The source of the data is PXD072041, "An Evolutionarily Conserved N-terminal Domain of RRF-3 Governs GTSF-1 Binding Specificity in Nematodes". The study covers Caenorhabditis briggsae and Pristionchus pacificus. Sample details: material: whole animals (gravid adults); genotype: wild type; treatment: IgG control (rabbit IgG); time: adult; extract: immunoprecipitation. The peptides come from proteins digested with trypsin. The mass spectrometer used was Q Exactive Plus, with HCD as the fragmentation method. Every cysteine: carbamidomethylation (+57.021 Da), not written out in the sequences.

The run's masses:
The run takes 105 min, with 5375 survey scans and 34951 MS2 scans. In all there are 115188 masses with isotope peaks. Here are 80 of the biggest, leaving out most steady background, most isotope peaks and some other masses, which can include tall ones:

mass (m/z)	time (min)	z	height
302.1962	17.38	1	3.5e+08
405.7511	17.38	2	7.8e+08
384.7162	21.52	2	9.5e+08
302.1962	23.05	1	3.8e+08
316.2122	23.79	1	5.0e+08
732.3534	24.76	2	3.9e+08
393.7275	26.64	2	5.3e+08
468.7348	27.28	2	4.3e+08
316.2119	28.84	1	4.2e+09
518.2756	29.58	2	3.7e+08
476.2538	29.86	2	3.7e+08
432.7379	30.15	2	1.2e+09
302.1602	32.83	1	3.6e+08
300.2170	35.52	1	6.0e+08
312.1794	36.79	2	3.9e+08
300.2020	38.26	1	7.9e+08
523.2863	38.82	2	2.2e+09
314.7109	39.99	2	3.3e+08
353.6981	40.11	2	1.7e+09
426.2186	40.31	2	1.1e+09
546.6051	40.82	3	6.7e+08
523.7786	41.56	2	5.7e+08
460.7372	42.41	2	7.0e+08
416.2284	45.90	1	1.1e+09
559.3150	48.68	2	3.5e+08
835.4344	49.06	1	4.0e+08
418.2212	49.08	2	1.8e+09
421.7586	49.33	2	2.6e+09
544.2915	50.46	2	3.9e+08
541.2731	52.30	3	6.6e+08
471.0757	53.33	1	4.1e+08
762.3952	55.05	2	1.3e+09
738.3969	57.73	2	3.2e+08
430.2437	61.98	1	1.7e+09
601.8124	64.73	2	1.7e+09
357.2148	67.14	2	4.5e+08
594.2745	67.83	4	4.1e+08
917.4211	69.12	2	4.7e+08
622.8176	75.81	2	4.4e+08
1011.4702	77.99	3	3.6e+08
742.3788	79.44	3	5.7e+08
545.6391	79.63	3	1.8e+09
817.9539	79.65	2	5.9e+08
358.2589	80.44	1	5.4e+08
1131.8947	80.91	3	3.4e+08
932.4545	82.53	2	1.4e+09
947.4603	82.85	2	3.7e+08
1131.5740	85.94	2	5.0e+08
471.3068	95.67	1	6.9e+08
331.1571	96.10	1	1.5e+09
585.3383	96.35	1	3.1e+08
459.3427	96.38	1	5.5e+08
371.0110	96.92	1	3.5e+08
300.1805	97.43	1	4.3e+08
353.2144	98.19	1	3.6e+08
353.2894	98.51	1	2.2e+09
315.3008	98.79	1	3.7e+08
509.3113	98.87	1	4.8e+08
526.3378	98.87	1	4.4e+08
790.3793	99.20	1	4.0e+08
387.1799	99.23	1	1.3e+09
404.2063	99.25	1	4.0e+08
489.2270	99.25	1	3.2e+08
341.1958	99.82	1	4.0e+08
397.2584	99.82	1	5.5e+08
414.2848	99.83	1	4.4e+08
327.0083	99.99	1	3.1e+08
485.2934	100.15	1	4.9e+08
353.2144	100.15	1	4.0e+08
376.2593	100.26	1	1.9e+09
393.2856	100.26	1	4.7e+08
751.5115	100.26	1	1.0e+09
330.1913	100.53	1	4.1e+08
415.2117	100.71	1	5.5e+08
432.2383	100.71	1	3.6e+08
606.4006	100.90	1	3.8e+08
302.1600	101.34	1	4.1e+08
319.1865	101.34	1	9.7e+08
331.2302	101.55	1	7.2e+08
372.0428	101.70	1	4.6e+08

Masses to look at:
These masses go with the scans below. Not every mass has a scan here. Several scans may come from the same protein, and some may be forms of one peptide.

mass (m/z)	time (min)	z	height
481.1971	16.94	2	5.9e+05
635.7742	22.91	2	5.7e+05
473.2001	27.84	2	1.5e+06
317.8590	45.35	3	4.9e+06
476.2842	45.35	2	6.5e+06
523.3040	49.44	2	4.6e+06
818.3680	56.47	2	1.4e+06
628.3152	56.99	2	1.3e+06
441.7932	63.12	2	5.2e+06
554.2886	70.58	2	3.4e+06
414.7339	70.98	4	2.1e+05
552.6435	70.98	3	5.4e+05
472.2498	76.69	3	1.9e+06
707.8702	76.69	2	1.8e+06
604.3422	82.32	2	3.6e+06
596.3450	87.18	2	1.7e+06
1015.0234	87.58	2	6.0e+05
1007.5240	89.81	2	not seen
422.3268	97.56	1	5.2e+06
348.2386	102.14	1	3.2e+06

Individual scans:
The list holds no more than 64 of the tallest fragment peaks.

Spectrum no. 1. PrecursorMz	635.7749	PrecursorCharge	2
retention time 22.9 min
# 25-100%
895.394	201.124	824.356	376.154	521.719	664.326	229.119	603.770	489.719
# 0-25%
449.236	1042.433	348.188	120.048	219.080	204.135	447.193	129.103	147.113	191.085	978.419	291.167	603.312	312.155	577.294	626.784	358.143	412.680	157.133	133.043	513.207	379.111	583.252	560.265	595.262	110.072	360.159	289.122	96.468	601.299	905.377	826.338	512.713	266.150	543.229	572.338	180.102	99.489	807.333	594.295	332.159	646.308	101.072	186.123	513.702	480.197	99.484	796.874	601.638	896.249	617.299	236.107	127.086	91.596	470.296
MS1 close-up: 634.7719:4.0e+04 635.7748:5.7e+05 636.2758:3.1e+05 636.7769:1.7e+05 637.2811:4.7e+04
Matches:
1. DLM(ox)ACSQTGSGK	99%
Fragment assignments: 101.07 = imm Q, 129.10 = y(1)-H2O, 133.04 = imm C(cam), 147.11 = y(1), 186.12 = y(2)-H2O, 191.09 = M(ox)A-CO internal, 201.12 = a(2), 204.14 = y(2), 219.08 = M(ox)A internal, 229.12 = b(2), 291.17 = y(3), 312.16 = b(3)-CH4SO, 348.19 = y(4), 358.14 = b(3)-H2O, 376.15 = b(3), 379.11 = M(ox)AC internal, 412.68 = y(8)++, 447.19 = b(4), 449.24 = y(5), 489.72 = y(10)-CH4SO++, 512.71 = y(10)-H2O++, 513.21 = y(10)-NH3++, 521.72 = y(10)++, 560.27 = y(6)-NH3, 577.29 = y(6), 664.33 = y(7), 807.33 = y(8)-NH3, 824.36 = y(8), 895.39 = y(9), 1042.43 = y(10)

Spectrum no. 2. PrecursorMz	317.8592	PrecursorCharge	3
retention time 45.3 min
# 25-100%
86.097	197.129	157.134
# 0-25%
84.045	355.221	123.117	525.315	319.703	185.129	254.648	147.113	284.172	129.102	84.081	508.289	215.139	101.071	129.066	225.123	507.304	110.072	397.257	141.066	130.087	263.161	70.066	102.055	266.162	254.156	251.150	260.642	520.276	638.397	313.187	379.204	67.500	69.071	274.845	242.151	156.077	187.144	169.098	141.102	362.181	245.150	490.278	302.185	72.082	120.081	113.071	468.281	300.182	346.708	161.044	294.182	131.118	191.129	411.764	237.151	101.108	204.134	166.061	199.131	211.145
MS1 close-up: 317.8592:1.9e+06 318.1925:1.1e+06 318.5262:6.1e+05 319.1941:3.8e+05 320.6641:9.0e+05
Matches:
1. ELAIQIHK	99%
Fragment assignments: 84.05 = imm E-H2O, 84.08 = imm K-NH3, 86.10 = imm L/I, 101.07 = imm Q, 101.11 = imm K, 102.06 = a(1), 110.07 = imm H, 129.10 = y(1)-H2O, 130.09 = y(1)-NH3, 147.11 = y(1), 157.13 = LA-CO internal, 185.13 = LA internal, 199.13 = y(3)++, 215.14 = a(2), 225.12 = b(2)-H2O, 237.15 = y(6)+++, 242.15 = IQ internal, 251.15 = IH internal, 254.65 = y(4)-NH3++, 263.16 = y(4)++, 266.16 = y(2)-H2O, 274.85 = y(7)+++, 284.17 = y(2), 313.19 = AIQ internal, 319.70 = y(5)++, 346.71 = y(6)-NH3++, 355.22 = y(6)++, 397.26 = y(3), 411.76 = y(7)++, 507.30 = y(4)-H2O, 508.29 = y(4)-NH3, 525.32 = y(4), 638.40 = y(5)

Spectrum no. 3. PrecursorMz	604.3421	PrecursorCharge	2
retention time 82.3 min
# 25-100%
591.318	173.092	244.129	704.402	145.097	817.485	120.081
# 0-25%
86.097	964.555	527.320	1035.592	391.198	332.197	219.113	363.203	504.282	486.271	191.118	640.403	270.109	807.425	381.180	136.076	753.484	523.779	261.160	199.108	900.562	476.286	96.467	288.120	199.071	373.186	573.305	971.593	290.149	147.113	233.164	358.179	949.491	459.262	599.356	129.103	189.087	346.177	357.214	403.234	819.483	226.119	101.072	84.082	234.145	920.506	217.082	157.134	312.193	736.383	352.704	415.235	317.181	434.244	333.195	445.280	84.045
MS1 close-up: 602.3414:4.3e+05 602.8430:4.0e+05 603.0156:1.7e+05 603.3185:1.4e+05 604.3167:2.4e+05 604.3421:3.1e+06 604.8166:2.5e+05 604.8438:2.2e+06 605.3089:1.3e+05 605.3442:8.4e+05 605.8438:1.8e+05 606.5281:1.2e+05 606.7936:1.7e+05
Matches:
1. TAAFLLPIM(ox)SK	99%
Fragment assignments: 84.08 = imm K-NH3, 86.10 = imm L/I, 120.08 = imm F, 129.10 = y(1)-H2O, 145.10 = a(2), 147.11 = y(1), 173.09 = b(2), 191.12 = AF-CO internal, 219.11 = AF internal, 226.12 = b(3)-H2O, 233.16 = FL-CO internal, 234.15 = y(2), 244.13 = b(3), 261.16 = FL internal, 290.15 = AAF internal, 317.18 = y(3)-CH4SO, 332.20 = AFL internal, 352.70 = y(6)++, 358.18 = PIM(ox) internal, 363.20 = a(4), 373.19 = b(4)-H2O, 381.18 = y(3), 391.20 = b(4), 403.23 = AAFL internal, 445.28 = AFLL internal, 476.29 = a(5), 486.27 = b(5)-H2O, 504.28 = b(5), 527.32 = y(5)-CH4SO, 573.31 = y(5)-H2O, 591.32 = y(5), 599.36 = b(6)-H2O, 640.40 = y(6)-CH4SO, 704.40 = y(6), 753.48 = y(7)-CH4SO, 817.49 = y(7), 900.56 = y(8)-CH4SO, 964.56 = y(8), 971.59 = y(9)-CH4SO, 1035.59 = y(9)

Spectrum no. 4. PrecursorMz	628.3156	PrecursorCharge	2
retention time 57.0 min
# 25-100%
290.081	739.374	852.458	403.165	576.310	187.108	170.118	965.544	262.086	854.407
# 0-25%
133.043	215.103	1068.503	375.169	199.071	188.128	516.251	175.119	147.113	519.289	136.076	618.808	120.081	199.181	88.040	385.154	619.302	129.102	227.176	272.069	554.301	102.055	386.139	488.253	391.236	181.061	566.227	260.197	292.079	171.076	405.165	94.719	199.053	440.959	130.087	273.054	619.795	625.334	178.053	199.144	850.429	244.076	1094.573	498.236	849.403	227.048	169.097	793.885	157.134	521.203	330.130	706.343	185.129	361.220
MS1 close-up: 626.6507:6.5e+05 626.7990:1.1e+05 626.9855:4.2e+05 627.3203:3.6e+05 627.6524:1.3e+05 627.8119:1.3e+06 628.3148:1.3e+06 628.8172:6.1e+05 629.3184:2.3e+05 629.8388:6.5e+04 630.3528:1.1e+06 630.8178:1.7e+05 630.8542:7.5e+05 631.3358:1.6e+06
Matches:
1. CEILYGGTSVR picked at isotope +1	99%
Fragment assignments: 102.06 = imm E, 133.04 = a(1), 136.08 = imm Y, 169.10 = SV-H2O internal, 175.12 = y(1), 187.11 = SV internal, 199.18 = IL-CO internal, 227.18 = IL internal, 262.09 = a(2), 272.07 = b(2)-H2O, 290.08 = b(2), 361.22 = y(3), 375.17 = a(3), 385.15 = b(3)-H2O, 403.17 = b(3), 488.25 = a(4), 498.24 = b(4)-H2O, 516.25 = b(4), 519.29 = y(5), 576.31 = y(6), 618.81 = p-H2O++, 619.30 = p-NH3++, 739.37 = y(7), 852.46 = y(8), 965.54 = y(9)

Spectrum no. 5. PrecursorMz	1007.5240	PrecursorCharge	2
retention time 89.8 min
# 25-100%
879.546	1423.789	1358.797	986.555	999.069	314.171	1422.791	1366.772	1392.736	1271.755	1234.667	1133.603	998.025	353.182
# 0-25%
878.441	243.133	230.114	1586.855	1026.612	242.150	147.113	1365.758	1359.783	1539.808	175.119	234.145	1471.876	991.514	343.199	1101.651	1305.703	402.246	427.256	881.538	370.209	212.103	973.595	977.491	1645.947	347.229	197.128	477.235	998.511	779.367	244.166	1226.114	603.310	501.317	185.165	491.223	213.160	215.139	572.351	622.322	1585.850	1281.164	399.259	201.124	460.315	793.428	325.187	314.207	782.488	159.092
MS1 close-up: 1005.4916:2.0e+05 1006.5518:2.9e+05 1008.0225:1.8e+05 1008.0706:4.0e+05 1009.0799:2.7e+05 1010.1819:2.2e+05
Matches:
1. QTLMFSATFPSSVQELVK picked at isotope +1	98%
Fragment assignments: 147.11 = y(1), 212.10 = b(2)-H2O, 230.11 = b(2), 325.19 = b(3)-H2O, 343.20 = b(3), 779.37 = b(7), 986.56 = y(9), 998.03 = p-H2O++, 998.51 = p-NH3++, 1234.67 = y(11), 1305.70 = y(12), 1392.74 = y(13), 1539.81 = y(14)

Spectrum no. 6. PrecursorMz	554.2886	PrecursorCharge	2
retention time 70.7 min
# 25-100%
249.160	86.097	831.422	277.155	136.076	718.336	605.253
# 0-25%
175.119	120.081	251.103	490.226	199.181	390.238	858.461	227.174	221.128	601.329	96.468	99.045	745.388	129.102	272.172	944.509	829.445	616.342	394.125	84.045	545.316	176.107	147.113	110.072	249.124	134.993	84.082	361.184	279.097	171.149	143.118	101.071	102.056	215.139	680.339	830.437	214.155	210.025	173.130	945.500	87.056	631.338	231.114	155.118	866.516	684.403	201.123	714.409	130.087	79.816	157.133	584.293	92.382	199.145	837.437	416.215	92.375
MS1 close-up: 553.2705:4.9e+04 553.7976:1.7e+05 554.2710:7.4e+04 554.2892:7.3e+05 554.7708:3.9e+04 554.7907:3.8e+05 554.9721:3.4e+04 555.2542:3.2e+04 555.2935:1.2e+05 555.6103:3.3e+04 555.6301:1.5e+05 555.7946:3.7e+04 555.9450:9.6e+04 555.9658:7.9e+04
Matches:
1. YLILDEADR	99%
Fragment assignments: 84.05 = imm E-H2O, 86.10 = imm L/I, 102.06 = imm E, 136.08 = imm Y, 175.12 = y(1), 199.18 = LI-CO internal, 227.17 = LI internal, 249.16 = a(2), 277.16 = b(2), 361.18 = y(3), 390.24 = b(3), 416.22 = y(7)++, 490.23 = y(4), 605.25 = y(5), 718.34 = y(6), 831.42 = y(7), 944.51 = y(8)

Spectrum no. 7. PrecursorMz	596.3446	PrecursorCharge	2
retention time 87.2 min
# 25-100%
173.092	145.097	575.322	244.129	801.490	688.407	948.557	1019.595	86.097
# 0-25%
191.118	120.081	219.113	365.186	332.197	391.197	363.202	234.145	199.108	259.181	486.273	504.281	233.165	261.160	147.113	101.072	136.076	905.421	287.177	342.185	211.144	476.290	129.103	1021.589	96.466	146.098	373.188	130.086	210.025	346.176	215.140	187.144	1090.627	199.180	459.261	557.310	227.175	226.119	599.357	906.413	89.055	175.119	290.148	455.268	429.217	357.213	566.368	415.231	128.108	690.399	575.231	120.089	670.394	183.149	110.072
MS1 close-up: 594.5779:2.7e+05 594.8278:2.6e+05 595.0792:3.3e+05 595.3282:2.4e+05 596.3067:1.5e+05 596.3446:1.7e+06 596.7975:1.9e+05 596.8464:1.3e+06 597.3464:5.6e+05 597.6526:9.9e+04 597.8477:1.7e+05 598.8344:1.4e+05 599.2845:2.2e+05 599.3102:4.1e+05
Against scan 3, this peptide measures about 15.99 Da lighter. Shared peaks include that scan's b(2), b(3), b(4), b(5), y(1) and y(2). Shifted by that mass: that scan's y(3) to 365.19, y(5) to 575.32, y(6) to 688.41, y(7) to 801.49, y(8) to 948.56.
Matches:
1. TAAFLLPIMSK	99%
Fragment assignments: 86.10 = imm L/I, 120.08 = imm F, 129.10 = y(1)-H2O, 130.09 = y(1)-NH3, 145.10 = a(2), 147.11 = y(1), 173.09 = b(2), 183.15 = LP-CO internal, 191.12 = AF-CO internal, 199.18 = LL-CO internal, 211.14 = LP internal, 219.11 = AF internal, 226.12 = b(3)-H2O, 227.18 = LL internal, 233.17 = FL-CO internal, 234.15 = y(2), 244.13 = b(3), 261.16 = FL internal, 290.15 = AAF internal, 332.20 = AFL internal, 342.19 = PIM internal, 363.20 = a(4), 365.19 = y(3), 373.19 = b(4)-H2O, 391.20 = b(4), 429.22 = PIMS internal, 455.27 = LPIM internal, 476.29 = a(5), 486.27 = b(5)-H2O, 504.28 = b(5), 557.31 = y(5)-H2O, 575.32 = y(5), 599.36 = b(6)-H2O, 670.39 = y(6)-H2O, 688.41 = y(6), 801.49 = y(7), 948.56 = y(8), 1019.60 = y(9), 1090.63 = y(10)

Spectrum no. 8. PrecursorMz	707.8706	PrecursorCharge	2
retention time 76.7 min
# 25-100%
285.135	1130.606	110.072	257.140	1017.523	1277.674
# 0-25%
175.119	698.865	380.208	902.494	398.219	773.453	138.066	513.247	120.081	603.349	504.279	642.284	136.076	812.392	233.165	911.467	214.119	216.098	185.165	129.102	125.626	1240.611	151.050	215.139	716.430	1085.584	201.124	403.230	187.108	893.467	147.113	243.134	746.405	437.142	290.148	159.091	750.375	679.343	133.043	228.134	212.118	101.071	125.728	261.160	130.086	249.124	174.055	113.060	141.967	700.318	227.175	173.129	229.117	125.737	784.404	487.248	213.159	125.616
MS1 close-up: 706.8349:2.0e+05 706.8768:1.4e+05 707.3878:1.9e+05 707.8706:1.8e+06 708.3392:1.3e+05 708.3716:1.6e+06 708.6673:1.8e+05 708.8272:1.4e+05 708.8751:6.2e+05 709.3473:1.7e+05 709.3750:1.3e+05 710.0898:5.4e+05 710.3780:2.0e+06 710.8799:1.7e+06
Matches:
1. HFIDEGIVTLDR	99%
Fragment assignments: 110.07 = imm H, 120.08 = imm F, 173.13 = VT-CO internal, 175.12 = y(1), 185.17 = IV-CO internal, 201.12 = VT internal, 213.16 = IV internal, 215.14 = TL internal, 229.12 = ID internal, 233.17 = FI-CO internal, 257.14 = a(2), 261.16 = FI internal, 285.14 = b(2), 290.15 = y(2), 380.21 = b(3)-H2O, 398.22 = b(3), 403.23 = y(3), 487.25 = y(4)-NH3, 504.28 = y(4), 513.25 = b(4), 603.35 = y(5), 642.28 = b(5), 698.87 = p-H2O++, 716.43 = y(6), 773.45 = y(7), 784.40 = a(7), 812.39 = b(7), 902.49 = y(8), 911.47 = b(8), 1017.52 = y(9), 1130.61 = y(10), 1240.61 = b(11), 1277.67 = y(11)

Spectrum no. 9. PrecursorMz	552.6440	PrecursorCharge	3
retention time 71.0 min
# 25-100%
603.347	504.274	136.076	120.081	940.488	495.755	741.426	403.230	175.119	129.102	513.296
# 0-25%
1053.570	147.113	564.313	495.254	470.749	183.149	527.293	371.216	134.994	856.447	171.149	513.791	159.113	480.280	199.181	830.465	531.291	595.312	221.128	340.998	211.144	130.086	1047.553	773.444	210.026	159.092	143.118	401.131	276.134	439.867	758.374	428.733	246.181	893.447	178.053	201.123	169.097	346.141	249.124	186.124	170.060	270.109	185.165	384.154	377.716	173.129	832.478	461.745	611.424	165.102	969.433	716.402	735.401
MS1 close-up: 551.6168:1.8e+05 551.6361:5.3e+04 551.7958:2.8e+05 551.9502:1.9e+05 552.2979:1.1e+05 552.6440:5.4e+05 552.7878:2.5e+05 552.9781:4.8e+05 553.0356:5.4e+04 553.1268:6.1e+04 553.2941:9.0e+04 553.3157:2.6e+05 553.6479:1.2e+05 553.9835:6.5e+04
Relative to scan 8, this peptide measures about 241.18 Da heavier. Shared peaks include scan 8's y(1), y(3), y(4), y(5) and y(7). Moved by the same mass: that scan's b(7) to 1053.57 (b(9) here).
Matches:
1. IKHFIDEGIVTLDR	99%
Fragment assignments: 120.08 = imm F, 175.12 = y(1), 377.72 = b(6)++, 403.23 = y(3), 461.75 = b(8)-H2O++, 470.75 = b(8)++, 504.27 = y(4), 527.29 = b(9)++, 603.35 = y(5), 773.44 = y(7), 940.49 = b(8), 1053.57 = b(9)

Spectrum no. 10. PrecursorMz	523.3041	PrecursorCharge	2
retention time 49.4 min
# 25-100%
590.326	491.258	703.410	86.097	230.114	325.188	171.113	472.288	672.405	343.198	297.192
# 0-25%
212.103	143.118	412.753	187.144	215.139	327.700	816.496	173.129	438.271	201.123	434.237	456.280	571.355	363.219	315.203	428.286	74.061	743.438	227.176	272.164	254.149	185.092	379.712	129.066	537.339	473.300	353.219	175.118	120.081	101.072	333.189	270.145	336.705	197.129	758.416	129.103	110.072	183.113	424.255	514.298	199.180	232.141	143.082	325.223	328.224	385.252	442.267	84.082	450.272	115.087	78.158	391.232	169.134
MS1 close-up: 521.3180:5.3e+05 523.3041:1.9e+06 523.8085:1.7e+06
Matches:
1. GATILVGTTGR	99%
Fragment assignments: 74.06 = imm T, 86.10 = imm L/I, 101.07 = a(2), 129.07 = b(2), 175.12 = y(1), 187.14 = TI-CO internal, 197.13 = TI-H2O internal, 199.18 = IL-CO internal, 212.10 = b(3)-H2O, 215.14 = TI internal, 227.18 = IL internal, 230.11 = b(3), 232.14 = y(2), 315.20 = a(4), 325.19 = b(4)-H2O, 328.22 = TIL internal, 333.19 = y(3), 343.20 = b(4), 428.29 = a(5), 434.24 = y(4), 438.27 = b(5)-H2O, 450.27 = y(9)-H2O++, 456.28 = b(5), 491.26 = y(5), 514.30 = p-H2O++, 537.34 = b(6)-H2O, 590.33 = y(6), 703.41 = y(7), 816.50 = y(8)

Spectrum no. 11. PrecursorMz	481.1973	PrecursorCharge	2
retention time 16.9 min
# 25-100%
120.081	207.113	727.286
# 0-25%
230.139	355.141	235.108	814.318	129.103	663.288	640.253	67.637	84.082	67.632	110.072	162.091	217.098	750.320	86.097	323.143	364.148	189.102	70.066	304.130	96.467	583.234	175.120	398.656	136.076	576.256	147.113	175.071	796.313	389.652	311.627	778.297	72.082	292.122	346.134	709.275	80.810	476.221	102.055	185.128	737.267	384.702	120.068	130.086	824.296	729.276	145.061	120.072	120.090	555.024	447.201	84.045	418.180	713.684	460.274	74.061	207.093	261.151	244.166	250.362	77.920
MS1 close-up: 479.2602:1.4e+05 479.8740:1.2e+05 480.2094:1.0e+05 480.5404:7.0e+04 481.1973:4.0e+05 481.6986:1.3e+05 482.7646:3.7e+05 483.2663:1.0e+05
Matches:
1. FSSGTM(ox)CR	99%
Fragment assignments: 74.06 = imm T, 120.08 = imm F, 145.06 = SG internal, 175.07 = SS internal, 175.12 = y(1), 207.11 = a(2), 217.10 = b(2)-H2O, 235.11 = b(2), 292.12 = y(4)++, 304.13 = b(3)-H2O, 311.63 = y(5)-H2O++, 355.14 = y(6)-H2O++, 364.15 = y(6)++, 398.66 = y(7)-H2O++, 576.26 = y(5)-CH4SO, 583.23 = y(4), 640.25 = y(5), 663.29 = y(6)-CH4SO, 709.28 = y(6)-H2O, 727.29 = y(6), 750.32 = y(7)-CH4SO, 796.31 = y(7)-H2O, 814.32 = y(7)

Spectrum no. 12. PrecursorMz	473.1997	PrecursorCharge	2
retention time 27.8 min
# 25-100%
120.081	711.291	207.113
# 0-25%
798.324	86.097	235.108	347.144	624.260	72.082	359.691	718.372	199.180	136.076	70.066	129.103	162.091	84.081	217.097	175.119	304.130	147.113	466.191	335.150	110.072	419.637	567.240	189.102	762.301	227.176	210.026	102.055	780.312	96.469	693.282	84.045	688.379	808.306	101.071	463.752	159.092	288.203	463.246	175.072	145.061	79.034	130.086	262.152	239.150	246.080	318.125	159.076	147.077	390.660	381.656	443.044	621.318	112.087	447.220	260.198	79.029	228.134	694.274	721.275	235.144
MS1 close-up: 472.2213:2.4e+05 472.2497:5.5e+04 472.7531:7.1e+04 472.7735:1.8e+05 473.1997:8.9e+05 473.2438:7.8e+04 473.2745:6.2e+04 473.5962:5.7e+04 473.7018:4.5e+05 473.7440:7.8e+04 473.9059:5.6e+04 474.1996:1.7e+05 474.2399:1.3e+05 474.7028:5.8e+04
Compared with scan 11, the neutral mass is about 16.00 Da lighter. Recurring here: scan 11's b(2) and y(1). Moved by the same mass: scan 11's y(4) to 567.24, y(5) to 624.26, y(6) to 711.29, y(7) to 798.32.
Matches:
1. FSSGTMCR	99%
Fragment assignments: 112.09 = imm R-NH3, 120.08 = imm F, 145.06 = SG internal, 147.08 = SS-CO internal, 159.08 = GT internal, 175.07 = SS internal, 175.12 = y(1), 207.11 = a(2), 217.10 = b(2)-H2O, 235.11 = b(2), 304.13 = b(3)-H2O, 318.13 = y(2)-NH3, 335.15 = y(2), 347.14 = y(6)-H2O++, 390.66 = y(7)-H2O++, 466.19 = y(3), 567.24 = y(4), 624.26 = y(5), 693.28 = y(6)-H2O, 711.29 = y(6), 780.31 = y(7)-H2O, 798.32 = y(7)

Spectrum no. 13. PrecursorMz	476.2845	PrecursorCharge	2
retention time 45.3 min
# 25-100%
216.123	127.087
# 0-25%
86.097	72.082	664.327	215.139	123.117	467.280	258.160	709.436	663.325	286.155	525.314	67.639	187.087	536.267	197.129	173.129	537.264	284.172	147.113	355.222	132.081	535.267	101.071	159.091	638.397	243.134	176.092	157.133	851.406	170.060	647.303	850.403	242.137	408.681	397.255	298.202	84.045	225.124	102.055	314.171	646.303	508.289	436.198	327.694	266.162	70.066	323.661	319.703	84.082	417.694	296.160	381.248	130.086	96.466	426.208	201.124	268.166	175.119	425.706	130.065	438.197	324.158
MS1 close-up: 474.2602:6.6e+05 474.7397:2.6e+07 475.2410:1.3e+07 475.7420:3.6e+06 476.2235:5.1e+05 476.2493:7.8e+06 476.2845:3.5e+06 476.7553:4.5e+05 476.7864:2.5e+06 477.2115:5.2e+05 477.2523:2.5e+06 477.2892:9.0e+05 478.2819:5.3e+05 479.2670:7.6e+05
Same neutral mass as scan 2, at another charge and at about the same time. Recurring here: scan 2's y(1), y(2), y(3), y(4), y(5), y(5)++ and y(6)++.
Matches:
1. ELAIQIHK	99%
Fragment assignments: 84.05 = imm E-H2O, 84.08 = imm K-NH3, 86.10 = imm L/I, 101.07 = imm Q, 102.06 = a(1), 130.09 = y(1)-NH3, 147.11 = y(1), 215.14 = a(2), 225.12 = b(2)-H2O, 243.13 = b(2), 266.16 = y(2)-H2O, 284.17 = y(2), 296.16 = b(3)-H2O, 314.17 = b(3), 319.70 = y(5)++, 355.22 = y(6)++, 397.26 = y(3), 467.28 = p-H2O++, 508.29 = y(4)-NH3, 525.31 = y(4), 638.40 = y(5), 709.44 = y(6)

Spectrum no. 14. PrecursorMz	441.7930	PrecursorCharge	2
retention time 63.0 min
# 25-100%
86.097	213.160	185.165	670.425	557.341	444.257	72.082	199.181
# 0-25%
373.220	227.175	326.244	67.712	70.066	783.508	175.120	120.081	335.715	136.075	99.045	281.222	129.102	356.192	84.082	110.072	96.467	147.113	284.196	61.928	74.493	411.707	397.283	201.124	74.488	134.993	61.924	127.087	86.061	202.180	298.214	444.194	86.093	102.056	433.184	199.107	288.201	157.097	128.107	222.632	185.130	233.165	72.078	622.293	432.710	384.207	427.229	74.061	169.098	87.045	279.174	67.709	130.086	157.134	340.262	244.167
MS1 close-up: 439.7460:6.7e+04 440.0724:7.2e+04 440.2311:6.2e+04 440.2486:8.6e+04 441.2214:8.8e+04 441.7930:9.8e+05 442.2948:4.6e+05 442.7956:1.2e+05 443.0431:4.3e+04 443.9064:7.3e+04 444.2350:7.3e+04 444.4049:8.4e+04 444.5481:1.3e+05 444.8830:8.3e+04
Matches:
1. VLILAPTR	90%
Fragment assignments: 70.07 = imm P, 72.08 = imm V, 74.06 = imm T, 86.10 = imm L/I, 157.13 = LA-CO internal, 169.10 = AP internal, 175.12 = y(1), 185.13 = LA internal, 185.17 = a(2), 199.11 = PT internal, 199.18 = LI-CO internal, 213.16 = b(2), 222.63 = y(4)++, 227.18 = LI internal, 279.17 = y(5)++, 298.21 = ILA internal, 326.24 = b(3), 335.72 = y(6)++, 340.26 = LIL internal, 356.19 = y(3)-NH3, 373.22 = y(3), 427.23 = y(4)-NH3, 444.26 = y(4), 557.34 = y(5), 670.43 = y(6), 783.51 = y(7)

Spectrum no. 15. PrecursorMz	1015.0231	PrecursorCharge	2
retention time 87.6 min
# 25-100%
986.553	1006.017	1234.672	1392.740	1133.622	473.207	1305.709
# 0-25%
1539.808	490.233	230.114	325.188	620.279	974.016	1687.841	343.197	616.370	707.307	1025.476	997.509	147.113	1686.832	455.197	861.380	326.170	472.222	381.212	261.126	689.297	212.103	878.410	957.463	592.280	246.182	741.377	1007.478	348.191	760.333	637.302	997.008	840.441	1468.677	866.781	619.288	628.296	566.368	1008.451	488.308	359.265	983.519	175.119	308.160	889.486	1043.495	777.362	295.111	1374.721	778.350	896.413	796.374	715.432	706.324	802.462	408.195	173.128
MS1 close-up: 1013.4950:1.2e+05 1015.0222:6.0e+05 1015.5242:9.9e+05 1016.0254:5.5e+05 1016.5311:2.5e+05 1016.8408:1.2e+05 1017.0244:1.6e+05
Matches:
1. QTLM(ox)FSATFPSSVQELVK	99%
Fragment assignments: 147.11 = y(1), 212.10 = b(2)-H2O, 230.11 = b(2), 246.18 = y(2), 261.13 = LM(ox) internal, 295.11 = M(ox)F internal, 325.19 = b(3)-H2O, 326.17 = b(3)-NH3, 343.20 = b(3), 359.27 = y(3), 408.20 = LM(ox)F internal, 472.22 = b(4)-H2O, 473.21 = b(4)-NH3, 488.31 = y(4), 490.23 = b(4), 616.37 = y(5), 619.29 = b(5)-H2O, 620.28 = b(5)-NH3, 628.30 = PSSVQE internal, 637.30 = b(5), 706.32 = b(6)-H2O, 707.31 = b(6)-NH3, 715.43 = y(6), 777.36 = b(7)-H2O, 778.35 = b(7)-NH3, 802.46 = y(7), 878.41 = b(8)-H2O, 896.41 = b(8), 986.55 = y(9), 1006.02 = p-H2O++, 1025.48 = b(9)-H2O, 1043.50 = b(9), 1133.62 = y(10), 1234.67 = y(11), 1305.71 = y(12), 1374.72 = y(13)-H2O, 1392.74 = y(13), 1539.81 = y(14), 1686.83 = y(15), 1687.84 = y(15) 13C

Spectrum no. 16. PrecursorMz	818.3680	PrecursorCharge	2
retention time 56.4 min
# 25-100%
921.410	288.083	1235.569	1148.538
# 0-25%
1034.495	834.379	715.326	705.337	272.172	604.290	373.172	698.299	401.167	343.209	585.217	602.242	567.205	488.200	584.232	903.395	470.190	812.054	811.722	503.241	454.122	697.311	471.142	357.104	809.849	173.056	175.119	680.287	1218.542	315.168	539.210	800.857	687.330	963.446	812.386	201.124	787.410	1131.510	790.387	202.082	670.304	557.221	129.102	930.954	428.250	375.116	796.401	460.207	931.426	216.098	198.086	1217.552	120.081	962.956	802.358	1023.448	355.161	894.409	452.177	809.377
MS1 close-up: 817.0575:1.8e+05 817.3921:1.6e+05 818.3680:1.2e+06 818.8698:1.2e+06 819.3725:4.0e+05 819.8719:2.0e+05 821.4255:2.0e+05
Matches:
1. DGDLSNISETTCAPR	99%
Fragment assignments: 173.06 = b(2), 175.12 = y(1), 201.12 = LS internal, 202.08 = SN internal, 272.17 = y(2), 288.08 = b(3), 315.17 = LSN internal, 343.21 = y(3), 373.17 = a(4), 401.17 = b(4), 428.25 = LSNI internal, 460.21 = a(5), 470.19 = b(5)-H2O, 488.20 = b(5), 503.24 = y(4), 584.23 = b(6)-H2O, 585.22 = b(6)-NH3, 602.24 = b(6), 604.29 = y(5), 687.33 = y(6)-H2O, 697.31 = b(7)-H2O, 698.30 = b(7)-NH3, 705.34 = y(6), 715.33 = b(7), 802.36 = b(8), 809.85 = p-NH3++, 834.38 = y(7), 903.40 = y(8)-H2O, 921.41 = y(8), 1034.50 = y(9), 1131.51 = y(10)-NH3, 1148.54 = y(10), 1217.55 = y(11)-H2O, 1218.54 = y(11)-NH3, 1235.57 = y(11)

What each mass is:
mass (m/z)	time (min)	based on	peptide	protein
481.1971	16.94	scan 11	FSSGTM(ox)CR	RNA helicase (A0A2A6BNM1)
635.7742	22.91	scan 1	DLM(ox)ACSQTGSGK	RNA helicase (A0A2A6BNM1)
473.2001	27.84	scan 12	FSSGTMCR	RNA helicase (A0A2A6BNM1)
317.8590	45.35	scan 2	ELAIQIHK	RNA helicase (A0A2A6BNM1)
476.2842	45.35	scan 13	ELAIQIHK	RNA helicase (A0A2A6BNM1)
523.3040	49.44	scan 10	GATILVGTTGR	RNA helicase (A0A2A6BNM1)
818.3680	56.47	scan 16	DGDLSNISETTCAPR	RNA helicase (A0A2A6BNM1)
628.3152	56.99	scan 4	CEILYGGTSVR picked at isotope +1	RNA helicase (A0A2A6BNM1)
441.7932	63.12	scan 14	VLILAPTR	RNA helicase (A0A2A6BNM1)
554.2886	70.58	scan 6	YLILDEADR	RNA helicase (A0A2A6BNM1)
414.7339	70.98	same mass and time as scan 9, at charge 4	IKHFIDEGIVTLDR	RNA helicase (A0A2A6BNM1)
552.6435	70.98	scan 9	IKHFIDEGIVTLDR	RNA helicase (A0A2A6BNM1)
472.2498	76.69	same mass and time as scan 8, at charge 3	HFIDEGIVTLDR	RNA helicase (A0A2A6BNM1)
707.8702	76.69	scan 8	HFIDEGIVTLDR	RNA helicase (A0A2A6BNM1)
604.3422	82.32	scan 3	TAAFLLPIM(ox)SK	RNA helicase (A0A2A6BNM1)
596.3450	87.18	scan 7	TAAFLLPIMSK	RNA helicase (A0A2A6BNM1)
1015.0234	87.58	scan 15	QTLM(ox)FSATFPSSVQELVK	RNA helicase (A0A2A6BNM1)
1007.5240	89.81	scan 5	QTLMFSATFPSSVQELVK picked at isotope +1	RNA helicase (A0A2A6BNM1)
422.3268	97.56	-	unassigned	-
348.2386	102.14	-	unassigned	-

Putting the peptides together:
- Scans 1, 2, 3, 4, 5, 6, 7, 8, 9, 10, 11, 12, 13, 14, 15 and 16: 12 peptides of RNA helicase (WBGene00100404, A0A2A6BNM1, Pristionchus pacificus). These scans cover residues 422-444, 448-478, 483-501, 510-534, 537-545 and 571-588 of its 810 residues.